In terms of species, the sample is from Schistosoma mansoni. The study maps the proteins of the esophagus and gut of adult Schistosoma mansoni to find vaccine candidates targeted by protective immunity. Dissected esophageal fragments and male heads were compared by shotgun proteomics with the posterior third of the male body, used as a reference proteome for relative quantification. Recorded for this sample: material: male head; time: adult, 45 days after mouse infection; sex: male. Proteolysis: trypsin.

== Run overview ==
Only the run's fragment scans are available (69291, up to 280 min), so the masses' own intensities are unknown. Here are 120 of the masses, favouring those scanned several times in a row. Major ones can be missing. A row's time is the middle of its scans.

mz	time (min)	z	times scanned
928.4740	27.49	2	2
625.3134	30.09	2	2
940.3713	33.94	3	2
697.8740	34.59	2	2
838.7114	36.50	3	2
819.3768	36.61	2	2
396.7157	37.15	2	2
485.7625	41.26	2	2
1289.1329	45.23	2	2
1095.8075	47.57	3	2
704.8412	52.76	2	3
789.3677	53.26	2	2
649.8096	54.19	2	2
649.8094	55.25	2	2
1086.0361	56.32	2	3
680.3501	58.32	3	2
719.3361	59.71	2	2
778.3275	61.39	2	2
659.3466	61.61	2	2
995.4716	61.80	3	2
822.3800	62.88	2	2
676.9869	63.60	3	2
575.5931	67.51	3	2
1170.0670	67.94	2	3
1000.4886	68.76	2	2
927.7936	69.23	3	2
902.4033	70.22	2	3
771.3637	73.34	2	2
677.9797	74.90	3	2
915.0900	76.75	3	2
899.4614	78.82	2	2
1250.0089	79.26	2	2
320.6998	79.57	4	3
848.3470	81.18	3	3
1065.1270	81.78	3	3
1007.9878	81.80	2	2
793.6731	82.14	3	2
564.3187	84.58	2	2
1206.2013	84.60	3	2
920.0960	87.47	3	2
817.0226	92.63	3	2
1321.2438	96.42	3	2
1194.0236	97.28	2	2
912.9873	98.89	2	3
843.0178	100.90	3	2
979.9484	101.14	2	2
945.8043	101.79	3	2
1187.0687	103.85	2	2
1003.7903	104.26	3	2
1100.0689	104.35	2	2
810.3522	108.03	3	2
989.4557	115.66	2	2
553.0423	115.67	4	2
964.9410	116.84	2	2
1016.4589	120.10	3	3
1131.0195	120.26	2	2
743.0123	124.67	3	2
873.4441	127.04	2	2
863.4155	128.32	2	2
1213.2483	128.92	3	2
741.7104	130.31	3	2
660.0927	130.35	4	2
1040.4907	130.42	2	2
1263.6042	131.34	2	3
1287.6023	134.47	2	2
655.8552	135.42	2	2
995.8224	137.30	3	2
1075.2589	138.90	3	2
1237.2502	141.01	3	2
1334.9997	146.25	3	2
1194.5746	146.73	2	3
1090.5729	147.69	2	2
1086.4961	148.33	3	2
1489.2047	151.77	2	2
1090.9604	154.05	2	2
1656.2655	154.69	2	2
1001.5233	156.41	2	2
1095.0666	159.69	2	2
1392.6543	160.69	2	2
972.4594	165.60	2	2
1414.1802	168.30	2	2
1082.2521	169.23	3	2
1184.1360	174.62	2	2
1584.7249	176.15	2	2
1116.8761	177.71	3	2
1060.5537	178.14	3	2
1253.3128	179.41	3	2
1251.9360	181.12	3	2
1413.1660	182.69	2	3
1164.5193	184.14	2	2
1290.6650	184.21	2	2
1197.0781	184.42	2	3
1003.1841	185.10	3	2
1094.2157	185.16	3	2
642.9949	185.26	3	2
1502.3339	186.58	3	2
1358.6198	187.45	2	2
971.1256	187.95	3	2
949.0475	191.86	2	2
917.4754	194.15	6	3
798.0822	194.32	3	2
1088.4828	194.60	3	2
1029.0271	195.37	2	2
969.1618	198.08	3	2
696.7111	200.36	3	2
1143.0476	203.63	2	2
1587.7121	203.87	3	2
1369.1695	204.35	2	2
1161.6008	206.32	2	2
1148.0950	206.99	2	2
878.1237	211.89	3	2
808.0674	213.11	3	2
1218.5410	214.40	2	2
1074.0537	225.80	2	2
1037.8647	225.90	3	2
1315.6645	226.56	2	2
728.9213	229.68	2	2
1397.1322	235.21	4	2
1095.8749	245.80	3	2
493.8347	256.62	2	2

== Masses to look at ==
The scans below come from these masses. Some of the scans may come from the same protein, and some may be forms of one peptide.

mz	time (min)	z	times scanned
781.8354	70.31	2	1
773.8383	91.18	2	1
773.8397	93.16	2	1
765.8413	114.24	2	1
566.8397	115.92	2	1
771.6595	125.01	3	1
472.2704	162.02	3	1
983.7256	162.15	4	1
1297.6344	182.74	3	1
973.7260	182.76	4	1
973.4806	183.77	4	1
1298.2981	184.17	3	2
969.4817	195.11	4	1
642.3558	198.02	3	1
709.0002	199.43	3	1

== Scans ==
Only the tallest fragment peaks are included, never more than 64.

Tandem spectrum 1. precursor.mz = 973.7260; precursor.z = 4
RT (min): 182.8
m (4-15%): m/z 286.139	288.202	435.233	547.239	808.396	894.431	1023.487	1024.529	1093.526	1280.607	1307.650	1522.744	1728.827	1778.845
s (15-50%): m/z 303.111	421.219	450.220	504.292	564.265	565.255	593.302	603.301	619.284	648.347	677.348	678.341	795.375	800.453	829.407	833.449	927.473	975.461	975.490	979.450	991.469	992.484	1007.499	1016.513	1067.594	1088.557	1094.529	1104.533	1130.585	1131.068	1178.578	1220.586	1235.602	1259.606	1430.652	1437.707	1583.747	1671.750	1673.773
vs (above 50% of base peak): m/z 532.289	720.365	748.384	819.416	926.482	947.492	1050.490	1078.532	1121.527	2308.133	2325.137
Peak annotations: y(4) at 450.220, y(5) +N at 564.265, y(6) +L at 677.348, y(7) +A at 748.384, y(8) +A at 819.416, y(9) +C(+57.02) at 979.450, y(10) +A at 1050.490, y(11) +A at 1121.527, y(12) +V at 1220.586, y(22) at 2308.133, y(34)+++ at 1235.602, b(7) at 720.365, b(8) +L at 833.449, b(9) +N at 947.492, b(10) +M(+15.99) at 1094.529, b(14) at 1583.747, y(5)-NH3 at 547.239, b(21)-H2O at 2325.137, internal AAC(+57.02) at 303.111, internal PSHV at 421.219, internal LPSH at 435.233, internal PPSLH at 532.289, internal PSHVLN at 648.347
Best match: ADLPSHVLNM(+15.99)LDNFPPSLHPMSQLVAAC(+57.02)AALNSESK picked at isotope +1 (confidence 80%); or ADLPSHVLNMLDNFPPSLHPM(+15.99)SQLVAAC(+57.02)AALNSESK picked at isotope +1 (confidence 10%); or something unlisted (confidence 10%)
These differ only in where the modification sits.
Source protein: Citrate synthase (A0A3Q0KVH9)

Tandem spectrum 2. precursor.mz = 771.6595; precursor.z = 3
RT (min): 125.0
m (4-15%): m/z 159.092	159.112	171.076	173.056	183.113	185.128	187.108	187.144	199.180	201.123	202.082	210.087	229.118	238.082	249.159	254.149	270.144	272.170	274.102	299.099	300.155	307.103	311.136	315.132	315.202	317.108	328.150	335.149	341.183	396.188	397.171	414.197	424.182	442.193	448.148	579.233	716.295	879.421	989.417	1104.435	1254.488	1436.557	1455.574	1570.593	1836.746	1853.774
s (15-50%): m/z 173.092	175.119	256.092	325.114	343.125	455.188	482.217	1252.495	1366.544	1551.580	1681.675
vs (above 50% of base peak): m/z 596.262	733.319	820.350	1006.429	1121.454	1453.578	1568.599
Peak annotations: y(1) +R at 175.119, y(2) +C(+57.02) at 335.149, y(3) +F at 482.217, y(4) +N at 596.262, y(5) +H at 733.319, y(6) +S at 820.350, y(7) +W at 1006.429, y(8) +D at 1121.454, y(9) +M at 1252.495, y(10) +N at 1366.544, y(11) +S at 1453.578, y(12) +D at 1568.599, y(13) +I at 1681.675, y(15) +TA at 1853.774, b(2) +DG at 173.056, b(3) +T at 274.102, y(4)-NH3 at 579.233, y(5)-NH3 at 716.295, y(8)-NH3 at 1104.435, y(11)-NH3 at 1436.557, y(12)-NH3 at 1551.580, y(15)-NH3 at 1836.746, b(3)-H2O at 256.092, b(4)-H2O at 343.125, b(5)-H2O at 442.193, internal SV-CO at 159.112, internal TA at 173.092, internal VT-H2O at 183.113, internal AI at 185.128, internal SV at 187.108, internal VT at 201.123, internal SN at 202.082, internal ID at 229.118, internal DSN-H2O at 299.099, internal AID at 300.155, internal DSN at 317.108, internal DSNM at 448.148, imm(W) at 159.092
Best match: DGTSVTAIDSNMDWSHNFC(+57.02)R (confidence 99%)
Source protein: Citrate synthase (A0A3Q0KVH9)

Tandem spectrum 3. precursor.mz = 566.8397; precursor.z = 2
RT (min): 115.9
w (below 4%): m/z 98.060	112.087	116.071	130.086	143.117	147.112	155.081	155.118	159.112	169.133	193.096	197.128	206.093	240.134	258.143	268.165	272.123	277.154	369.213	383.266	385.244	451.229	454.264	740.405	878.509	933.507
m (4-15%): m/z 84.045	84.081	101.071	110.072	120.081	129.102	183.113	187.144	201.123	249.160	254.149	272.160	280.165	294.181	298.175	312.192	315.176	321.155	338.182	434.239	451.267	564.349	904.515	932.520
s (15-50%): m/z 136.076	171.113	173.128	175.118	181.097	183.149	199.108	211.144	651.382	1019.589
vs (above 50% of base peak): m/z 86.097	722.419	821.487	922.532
Peak annotations: y(1) +R at 175.118, y(2) +Y at 338.182, y(3) +I at 451.267, y(4) +I at 564.349, y(5) +S at 651.382, y(6) +A at 722.419, y(7) +V at 821.487, y(8) +T at 922.532, y(9) +P at 1019.589, b(2) +LP at 211.144, b(3) +T at 312.192, y(2)-NH3 at 321.155, y(3)-NH3 at 434.239, y(8)-H2O at 904.515, b(3)-H2O at 294.181, a(2) at 183.149, internal VA-CO at 143.117, internal VA at 171.113, internal TV-CO at 173.128, internal PT-H2O at 181.097, internal TV-H2O at 183.113, internal PT at 199.108, internal TV at 201.123, internal VAS-H2O at 240.134, internal IY-CO at 249.160, internal TVA-H2O at 254.149, internal VAS at 258.143, internal TVA at 272.160, internal IY at 277.154, internal PTV-H2O at 280.165, internal PTV at 298.175, internal PTVA at 369.213, internal ASII at 385.244, imm(L/I) at 86.097, imm(R-NH3) at 112.087, imm(Y) at 136.076
Best match: LPTVASIIYR (confidence 99%)
Source protein: Citrate synthase (A0A3Q0KVH9)

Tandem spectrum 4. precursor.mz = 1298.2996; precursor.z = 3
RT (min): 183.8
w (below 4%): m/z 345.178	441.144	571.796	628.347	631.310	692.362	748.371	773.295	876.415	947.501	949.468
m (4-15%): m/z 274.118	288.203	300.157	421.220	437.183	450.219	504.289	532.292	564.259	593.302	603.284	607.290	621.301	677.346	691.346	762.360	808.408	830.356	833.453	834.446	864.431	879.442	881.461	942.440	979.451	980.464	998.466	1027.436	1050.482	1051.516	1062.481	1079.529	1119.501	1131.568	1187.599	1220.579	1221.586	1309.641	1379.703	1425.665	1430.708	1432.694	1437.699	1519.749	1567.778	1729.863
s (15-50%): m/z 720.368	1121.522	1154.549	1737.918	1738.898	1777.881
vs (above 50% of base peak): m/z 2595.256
Peak annotations: y(4) at 450.219, y(5) +N at 564.259, y(6) +L at 677.346, y(7) +A at 748.371, y(9) +C(+57.02)A at 979.451, y(10) +A at 1050.482, y(11) +A at 1121.522, y(12) +V at 1220.579, b(3) +ADL at 300.157, b(6) +PSH at 621.301, b(7) +V at 720.368, b(8) +L at 833.453, b(9) +N at 947.501, b(14) at 1567.778, y(3)-H2O at 345.178, y(5)-NH3++ at 274.118, b(6)-H2O at 603.284, a(6) at 593.302, internal PSHV at 421.220, y(12) isotope at 1221.586
Best match: ADLPSHVLNMLDNFPPSLHPM(+15.99)SQLVAAC(+57.02)AALNSESK picked at isotope +2 (confidence 75%); or ADLPSHVLNM(+15.99)LDNFPPSLHPMSQLVAAC(+57.02)AALNSESK picked at isotope +2 (confidence 10%); or something unlisted (confidence 15%)
These differ only in where the modification sits.
Source protein: Citrate synthase (A0A3Q0KVH9)

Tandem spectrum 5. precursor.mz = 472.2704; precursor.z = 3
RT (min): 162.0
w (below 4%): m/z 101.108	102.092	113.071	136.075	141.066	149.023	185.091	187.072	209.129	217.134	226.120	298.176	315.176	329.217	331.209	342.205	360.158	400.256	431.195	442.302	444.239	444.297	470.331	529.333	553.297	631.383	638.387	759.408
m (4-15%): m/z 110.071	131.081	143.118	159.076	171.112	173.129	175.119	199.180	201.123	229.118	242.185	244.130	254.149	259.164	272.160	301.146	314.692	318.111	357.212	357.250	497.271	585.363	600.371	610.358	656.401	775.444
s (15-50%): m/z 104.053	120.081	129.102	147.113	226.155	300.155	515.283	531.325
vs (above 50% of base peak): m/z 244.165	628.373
Peak annotations: y(1) +K at 147.113, y(2) +P at 244.165, y(3) +I at 357.250, y(4) +L at 470.331, y(5) +D at 585.363, y(6) +A at 656.401, b(2) +AS at 159.076, b(3) +L at 272.160, b(4) +K at 400.256, b(5) +D at 515.283, b(6) +I at 628.373, b(6)++ at 314.692, b(7) +M at 759.408, y(1)-H2O at 129.102, y(2)-H2O at 226.155, y(6)-H2O at 638.387, b(2)-H2O at 141.066, b(3)-H2O at 254.149, b(5)-H2O at 497.271, b(6)-H2O at 610.358, a(2) at 131.081, a(6) at 600.371, internal SL-CO at 173.129, internal AD at 187.072, internal SL at 201.123, internal DI at 229.118, internal LK at 242.185, internal KD at 244.130, internal ADL at 300.155, internal MAD at 318.111, internal SLK at 329.217, internal DLI at 342.205, internal LKD at 357.212, internal DIM at 360.158, internal DIMA at 431.195, imm(K) at 101.108, imm(M) at 104.053
Best match: ASLKDIMADLIPK (confidence 99%)
Source protein: Citrate synthase (A0A3Q0KVH9)

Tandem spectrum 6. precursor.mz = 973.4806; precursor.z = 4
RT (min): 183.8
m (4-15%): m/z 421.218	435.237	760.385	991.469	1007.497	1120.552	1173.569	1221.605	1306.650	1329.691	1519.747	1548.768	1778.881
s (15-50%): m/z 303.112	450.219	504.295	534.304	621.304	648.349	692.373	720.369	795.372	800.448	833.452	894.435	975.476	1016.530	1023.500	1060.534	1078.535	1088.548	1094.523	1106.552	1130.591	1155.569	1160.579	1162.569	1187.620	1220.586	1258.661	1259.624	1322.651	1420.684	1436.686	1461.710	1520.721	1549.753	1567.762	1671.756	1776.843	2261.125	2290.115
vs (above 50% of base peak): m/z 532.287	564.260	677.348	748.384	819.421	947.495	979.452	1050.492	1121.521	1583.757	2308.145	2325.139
Peak annotations: y(4) at 450.219, y(5) +N at 564.260, y(6) +L at 677.348, y(7) +A at 748.384, y(8) +A at 819.421, y(9) +C(+57.02) at 979.452, y(10) +A at 1050.492, y(11) +A at 1121.521, y(12) +V at 1220.586, y(15) +SQL at 1548.768, y(22)++ at 1162.569, b(6) at 621.304, b(7) +V at 720.369, b(8) +L at 833.452, b(9) +N at 947.495, b(10) +M at 1078.535, b(12) +LD at 1306.650, b(13) +N at 1420.684, b(14) +F at 1567.762, y(28)-H2O++ at 1520.721, b(10)-H2O at 1060.534, b(14)-H2O at 1549.753, b(21)-H2O at 2325.139, a(7) at 692.373, internal AAC(+57.02) at 303.112, internal PSHV at 421.218, internal LPSH at 435.237, internal PPSLH at 532.287, internal PSHVL at 534.304, internal PSHVLN at 648.349
Best match: ADLPSHVLNMLDNFPPSLHPM(+15.99)SQLVAAC(+57.02)AALNSESK (confidence 55%); or ADLPSHVLNM(+15.99)LDNFPPSLHPMSQLVAAC(+57.02)AALNSESK (confidence 45%)
These differ only in where the modification sits.
Source protein: Citrate synthase (A0A3Q0KVH9)

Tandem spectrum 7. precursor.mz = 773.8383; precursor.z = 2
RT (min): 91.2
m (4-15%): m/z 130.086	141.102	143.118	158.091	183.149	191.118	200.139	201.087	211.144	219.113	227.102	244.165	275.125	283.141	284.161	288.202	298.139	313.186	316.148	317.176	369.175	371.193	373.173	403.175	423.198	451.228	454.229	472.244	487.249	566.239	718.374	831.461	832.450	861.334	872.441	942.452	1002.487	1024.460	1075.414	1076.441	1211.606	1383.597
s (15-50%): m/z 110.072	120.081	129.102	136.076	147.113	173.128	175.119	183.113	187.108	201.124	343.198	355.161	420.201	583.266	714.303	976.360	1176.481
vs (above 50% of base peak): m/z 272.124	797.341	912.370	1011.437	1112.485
Peak annotations: y(1) +R at 175.119, y(4) +GGM at 420.201, y(5) +Y at 583.266, y(6) +M at 714.303, y(7) +M(+15.99) at 861.334, y(8) +D at 976.360, y(10) +TV at 1176.481, b(3) +VGD at 272.124, b(4) +V at 371.193, b(5) +T at 472.244, y(1)-NH3 at 158.091, y(4)-NH3 at 403.175, y(5)-NH3 at 566.239, y(7)-CH4SO at 797.341, y(8)-CH4SO at 912.370, y(9)-CH4SO at 1011.437, y(10)-CH4SO at 1112.485, y(13)-CH4SO at 1383.597, b(5)-H2O at 454.229, a(2) at 129.102, a(4) at 343.198, internal DVT-H2O at 298.139, internal DVT at 316.148, internal GDVT at 373.173, imm(Y) at 136.076
Best match: VGDVTVDM(+15.99)MYGGMR (confidence 98%)
Source protein: Citrate synthase (A0A3Q0KVH9)

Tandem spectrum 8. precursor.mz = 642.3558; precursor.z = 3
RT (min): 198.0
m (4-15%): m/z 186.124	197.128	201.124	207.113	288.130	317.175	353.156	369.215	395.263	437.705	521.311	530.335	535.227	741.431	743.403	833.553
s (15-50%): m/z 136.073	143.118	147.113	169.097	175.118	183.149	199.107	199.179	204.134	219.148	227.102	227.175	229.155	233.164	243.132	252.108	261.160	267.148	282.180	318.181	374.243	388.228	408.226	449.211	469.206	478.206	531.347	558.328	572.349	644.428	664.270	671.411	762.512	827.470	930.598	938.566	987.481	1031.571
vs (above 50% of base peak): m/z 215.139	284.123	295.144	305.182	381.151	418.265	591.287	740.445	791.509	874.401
Peak annotations: y(1) +K at 147.113, y(2) +G at 204.134, y(3) +T at 305.182, y(4) +L at 418.265, y(5) +L at 531.347, y(6) +L at 644.428, y(7) +F at 791.509, y(8) +F at 938.566, b(3) +GGH at 252.108, b(4) +E at 381.151, b(5) +P at 478.206, b(6) +L at 591.287, b(9) +PEG at 874.401, b(9)++ at 437.705, b(10) +I at 987.481, y(2)-H2O at 186.124, y(4)-NH3++ at 201.124, a(4) at 353.156, internal PEG at 284.123, internal GIF at 318.181, internal FLL at 374.243, internal IFF at 408.226, internal IFFL at 521.311
Best match: GGHEPLPEGIFFLLLTGK (confidence 99%)
Source protein: Citrate synthase (A0A3Q0KVH9)

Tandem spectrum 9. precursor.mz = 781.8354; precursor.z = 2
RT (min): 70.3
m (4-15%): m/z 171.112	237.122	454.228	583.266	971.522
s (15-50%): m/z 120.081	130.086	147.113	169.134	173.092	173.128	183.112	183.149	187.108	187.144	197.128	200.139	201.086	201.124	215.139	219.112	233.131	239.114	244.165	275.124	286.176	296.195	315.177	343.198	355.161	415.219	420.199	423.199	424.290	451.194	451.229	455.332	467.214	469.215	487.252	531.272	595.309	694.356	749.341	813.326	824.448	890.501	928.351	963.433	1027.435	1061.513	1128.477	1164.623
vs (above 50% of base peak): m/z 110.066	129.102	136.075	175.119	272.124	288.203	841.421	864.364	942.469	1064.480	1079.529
Compared with scan 7, this peptide measures about 15.99 Da heavier. The peaks in common include that scan's b(3), y(1), y(4) and y(5).
Peak annotations: y(1) +R at 175.119, y(4) +GGM at 420.199, y(5) +Y at 583.266, b(3) +VGD at 272.124, y(9)-CH4SO at 1027.435, y(10)-CH4SO at 1128.477, b(5)-H2O at 454.228, a(2) at 129.102, imm(Y) at 136.075
Best match: VGDVTVDM(+15.99)M(+15.99)YGGMR (confidence 90%)
Source protein: Citrate synthase (A0A3Q0KVH9)

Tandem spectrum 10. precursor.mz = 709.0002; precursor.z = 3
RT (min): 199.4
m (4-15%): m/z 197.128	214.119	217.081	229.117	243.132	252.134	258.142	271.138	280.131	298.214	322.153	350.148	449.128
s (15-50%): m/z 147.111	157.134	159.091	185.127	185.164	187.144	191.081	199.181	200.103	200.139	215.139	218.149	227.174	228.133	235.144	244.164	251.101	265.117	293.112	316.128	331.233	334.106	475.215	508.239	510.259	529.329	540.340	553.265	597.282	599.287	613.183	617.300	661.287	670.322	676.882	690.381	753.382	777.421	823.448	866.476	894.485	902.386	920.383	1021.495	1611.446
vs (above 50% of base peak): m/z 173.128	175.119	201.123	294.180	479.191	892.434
Peak annotations: y(1) +K at 147.111, y(2) +A at 218.149, y(3) +I at 331.233, y(6) +MDL at 690.381, y(7) +S at 777.421, y(8) +D at 892.434, y(9) +E at 1021.495, b(2) +SL at 201.123, y(2)-H2O at 200.139, b(5)-H2O at 661.287, a(2) at 173.128, internal LIA at 298.214, internal DSM at 334.106, internal YWE at 479.191, imm(W) at 159.091
Best match: SLYWEYVYEDSMDLIAK (confidence 99%)
Source protein: Citrate synthase (A0A3Q0KVH9)

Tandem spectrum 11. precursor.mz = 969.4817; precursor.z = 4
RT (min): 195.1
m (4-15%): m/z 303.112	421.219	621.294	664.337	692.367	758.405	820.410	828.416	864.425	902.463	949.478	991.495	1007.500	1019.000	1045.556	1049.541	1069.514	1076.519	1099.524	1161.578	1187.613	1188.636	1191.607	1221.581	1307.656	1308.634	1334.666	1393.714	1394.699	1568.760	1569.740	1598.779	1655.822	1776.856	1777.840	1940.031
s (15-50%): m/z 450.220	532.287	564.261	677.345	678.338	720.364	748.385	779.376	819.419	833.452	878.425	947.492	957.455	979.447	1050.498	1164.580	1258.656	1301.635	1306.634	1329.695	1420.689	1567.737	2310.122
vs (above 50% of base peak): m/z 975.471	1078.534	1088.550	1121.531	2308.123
Peak annotations: y(4) at 450.220, y(5) +N at 564.261, y(6) +L at 677.345, y(7) +A at 748.385, y(8) +A at 819.419, y(9) +C(+57.02) at 979.447, y(10) +A at 1050.498, y(11) +A at 1121.531, y(17) at 1776.856, y(18)++ +H at 957.455, y(22) at 2308.123, b(6) at 621.294, b(7) +V at 720.364, b(8) +L at 833.452, b(9) +N at 947.492, b(10) +M at 1078.534, b(11) +L at 1191.607, b(12) +D at 1306.634, b(13) +N at 1420.689, b(14) +F at 1567.737, y(29)-NH3++ at 1569.740, b(21)-NH3 at 2310.122, a(7) at 692.367, internal AAC(+57.02) at 303.112, internal PSHV at 421.219, internal PPSLH at 532.287
Best match: ADLPSHVLNMLDNFPPSLHPMSQLVAAC(+57.02)AALNSESK (confidence 99%)
Source protein: Citrate synthase (A0A3Q0KVH9)

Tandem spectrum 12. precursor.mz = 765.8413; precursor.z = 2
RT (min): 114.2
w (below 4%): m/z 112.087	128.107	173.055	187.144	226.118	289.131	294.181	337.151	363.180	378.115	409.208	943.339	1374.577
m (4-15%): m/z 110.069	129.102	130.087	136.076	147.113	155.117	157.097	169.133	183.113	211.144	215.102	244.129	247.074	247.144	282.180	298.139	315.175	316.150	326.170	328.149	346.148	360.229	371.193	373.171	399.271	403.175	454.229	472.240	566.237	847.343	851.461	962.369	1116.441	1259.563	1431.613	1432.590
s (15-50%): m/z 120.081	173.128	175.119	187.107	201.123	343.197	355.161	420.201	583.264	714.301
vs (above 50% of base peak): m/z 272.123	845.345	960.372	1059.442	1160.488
Compared with scan 7, this peptide measures about 15.99 Da lighter. Shared peaks include scan 7's b(3), b(4), b(5), y(1), y(4), y(5) and y(6). Moved by the same mass: that scan's y(7) to 845.345, y(8) to 960.372, y(10) to 1160.488.
Peak annotations: y(1) +R at 175.119, y(3) +GM at 363.180, y(4) +G at 420.201, y(5) +Y at 583.264, y(6) +M at 714.301, y(7) +M at 845.345, y(8) +D at 960.372, y(9) +V at 1059.442, y(10) +T at 1160.488, y(11) +V at 1259.563, y(12) +D at 1374.577, y(13) +G at 1431.613, b(2) +VG at 157.097, b(3) +D at 272.123, b(4) +V at 371.193, b(5) +T at 472.240, y(2)-NH3 at 289.131, y(4)-NH3 at 403.175, y(5)-NH3 at 566.237, y(8)-NH3 at 943.339, b(5)-H2O at 454.229, a(2) at 129.102, a(3) at 244.129, a(4) at 343.197, internal GD at 173.055, internal VT-CO at 173.128, internal VT-H2O at 183.113, internal DV-CO at 187.107, internal VT at 201.123, internal DV at 215.102, internal DM at 247.074, internal DVT-H2O at 298.139, internal DVT at 316.150, internal GDVT at 373.171, internal DMM at 378.115, imm(R-NH3) at 112.087, imm(Y) at 136.076
Best match: VGDVTVDMMYGGMR (confidence 99%)
Source protein: Citrate synthase (A0A3Q0KVH9)

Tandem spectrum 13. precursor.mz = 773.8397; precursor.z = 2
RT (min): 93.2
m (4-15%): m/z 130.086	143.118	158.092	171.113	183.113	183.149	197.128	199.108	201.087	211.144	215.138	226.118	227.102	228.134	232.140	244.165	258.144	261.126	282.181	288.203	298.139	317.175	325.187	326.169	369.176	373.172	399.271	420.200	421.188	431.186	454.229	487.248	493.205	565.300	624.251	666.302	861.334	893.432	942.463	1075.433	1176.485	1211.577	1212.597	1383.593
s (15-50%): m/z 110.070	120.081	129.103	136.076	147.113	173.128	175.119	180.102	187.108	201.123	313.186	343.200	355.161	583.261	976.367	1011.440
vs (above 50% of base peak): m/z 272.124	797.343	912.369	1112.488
The same precursor as scan 7, but 2 min later. Recurring here: scan 7's b(3), y(1), y(4), y(5), y(7), y(8) and y(10).
Peak annotations: y(1) +R at 175.119, y(4) +GGM at 420.200, y(5) +Y at 583.261, y(7) +M(+15.99)M at 861.334, y(8) +D at 976.367, y(9) +V at 1075.433, y(10) +T at 1176.485, b(3) +VGD at 272.124, y(1)-NH3 at 158.092, y(7)-CH4SO at 797.343, y(8)-CH4SO at 912.369, y(9)-CH4SO at 1011.440, y(10)-CH4SO at 1112.488, y(13)-CH4SO at 1383.593, b(5)-H2O at 454.229, a(2) at 129.103, internal GDVT at 373.172, imm(Y) at 136.076
Best match: VGDVTVDM(+15.99)MYGGMR (confidence 55%); or VGDVTVDMM(+15.99)YGGMR (confidence 45%)
These differ only in where the modification sits.
Source protein: Citrate synthase (A0A3Q0KVH9)

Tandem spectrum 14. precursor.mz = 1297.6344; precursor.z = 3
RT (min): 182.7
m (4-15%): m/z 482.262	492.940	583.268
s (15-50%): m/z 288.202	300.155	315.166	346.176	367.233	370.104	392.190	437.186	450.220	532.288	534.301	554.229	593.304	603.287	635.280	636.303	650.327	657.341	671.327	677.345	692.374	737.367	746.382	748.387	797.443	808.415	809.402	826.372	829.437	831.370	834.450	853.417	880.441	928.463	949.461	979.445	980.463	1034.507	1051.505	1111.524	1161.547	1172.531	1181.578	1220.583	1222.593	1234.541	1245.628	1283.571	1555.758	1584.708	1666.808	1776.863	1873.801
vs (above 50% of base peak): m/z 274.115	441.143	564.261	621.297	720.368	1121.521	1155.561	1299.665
Compared with scan 11, the neutral mass is about 15.98 Da heavier. Shared peaks include scan 11's b(7), y(4), y(5), y(6), y(7), y(9), y(11) and y(17).
Peak annotations: y(4) at 450.220, y(5) +N at 564.261, y(6) +L at 677.345, y(7) +A at 748.387, y(9) +C(+57.02)A at 979.445, y(11) +AA at 1121.521, y(12) +V at 1220.583, y(17) at 1776.863, b(3) +ADL at 300.155, b(6) +PSH at 621.297, b(7) +V at 720.368, b(6)-H2O at 603.287, a(6) at 593.304, a(7) at 692.374, internal LNS at 315.166, internal PPSLH at 532.288, internal PSHVL at 534.301
Best match: ADLPSHVLNM(+15.99)LDNFPPSLHPMSQLVAAC(+57.02)AALNSESK (confidence 90%)
Source protein: Citrate synthase (A0A3Q0KVH9)

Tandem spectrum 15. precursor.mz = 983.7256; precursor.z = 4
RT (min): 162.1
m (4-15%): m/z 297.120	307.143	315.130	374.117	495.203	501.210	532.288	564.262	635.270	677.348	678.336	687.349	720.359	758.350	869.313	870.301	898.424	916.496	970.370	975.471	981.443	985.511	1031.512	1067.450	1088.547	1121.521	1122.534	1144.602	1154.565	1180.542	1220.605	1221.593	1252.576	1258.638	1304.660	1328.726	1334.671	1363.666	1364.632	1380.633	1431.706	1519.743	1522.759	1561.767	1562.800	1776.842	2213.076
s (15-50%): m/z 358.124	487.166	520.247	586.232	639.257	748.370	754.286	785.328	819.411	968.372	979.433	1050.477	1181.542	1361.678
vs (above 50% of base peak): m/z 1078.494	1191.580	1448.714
Peak annotations: y(5) at 564.262, y(6) +L at 677.348, y(7) +A at 748.370, y(8) +A at 819.411, y(9) +C(+57.02) at 979.433, y(10) +A at 1050.477, y(11) +A at 1121.521, y(12) +V at 1220.605, y(17) at 1776.842, y(22)++ at 1154.565, b(7) at 720.359, b(12) at 1363.666, y(11) isotope at 1122.534
Best match: ADLPSHVLNM(+57.02)LDNFPPSLHPMSQLVAAC(+57.02)AALNSESK (confidence 35%); or something unlisted (confidence 65%)
Source protein: Citrate synthase (A0A3Q0KVH9), if the peptide is right

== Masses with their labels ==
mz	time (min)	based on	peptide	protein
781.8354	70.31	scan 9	VGDVTVDM(+15.99)M(+15.99)YGGMR	Citrate synthase (A0A3Q0KVH9)
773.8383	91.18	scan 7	VGDVTVDM(+15.99)MYGGMR	Citrate synthase (A0A3Q0KVH9)
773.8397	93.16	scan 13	VGDVTVDM(+15.99)MYGGMR (site uncertain)	Citrate synthase (A0A3Q0KVH9)
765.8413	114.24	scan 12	VGDVTVDMMYGGMR	Citrate synthase (A0A3Q0KVH9)
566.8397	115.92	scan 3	LPTVASIIYR	Citrate synthase (A0A3Q0KVH9)
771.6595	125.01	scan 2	DGTSVTAIDSNMDWSHNFC(+57.02)R	Citrate synthase (A0A3Q0KVH9)
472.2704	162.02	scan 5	ASLKDIMADLIPK	Citrate synthase (A0A3Q0KVH9)
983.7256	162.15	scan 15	ADLPSHVLNM(+57.02)LDNFPPSLHPMSQLVAAC(+57.02)AALNSESK (only a guess)	Citrate synthase (A0A3Q0KVH9), if the peptide is right
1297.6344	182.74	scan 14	ADLPSHVLNM(+15.99)LDNFPPSLHPMSQLVAAC(+57.02)AALNSESK	Citrate synthase (A0A3Q0KVH9)
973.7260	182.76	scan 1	ADLPSHVLNM(+15.99)LDNFPPSLHPMSQLVAAC(+57.02)AALNSESK picked at isotope +1 (site uncertain)	Citrate synthase (A0A3Q0KVH9)
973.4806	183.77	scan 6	ADLPSHVLNMLDNFPPSLHPM(+15.99)SQLVAAC(+57.02)AALNSESK (site uncertain)	Citrate synthase (A0A3Q0KVH9)
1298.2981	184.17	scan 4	ADLPSHVLNMLDNFPPSLHPM(+15.99)SQLVAAC(+57.02)AALNSESK picked at isotope +2 (site uncertain)	Citrate synthase (A0A3Q0KVH9)
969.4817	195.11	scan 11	ADLPSHVLNMLDNFPPSLHPMSQLVAAC(+57.02)AALNSESK	Citrate synthase (A0A3Q0KVH9)
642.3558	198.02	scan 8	GGHEPLPEGIFFLLLTGK	Citrate synthase (A0A3Q0KVH9)
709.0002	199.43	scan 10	SLYWEYVYEDSMDLIAK	Citrate synthase (A0A3Q0KVH9)

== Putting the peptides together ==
- Scans 1, 2, 3, 4, 5, 6, 7, 8, 9, 10, 11, 12, 13 and 14: 7 peptides of Citrate synthase (A0A3Q0KVH9). These scans cover residues 32-44, 61-74, 111-128, 146-181, 193-219 and 224-243 of its 470 residues. Scan 15 may belong here too.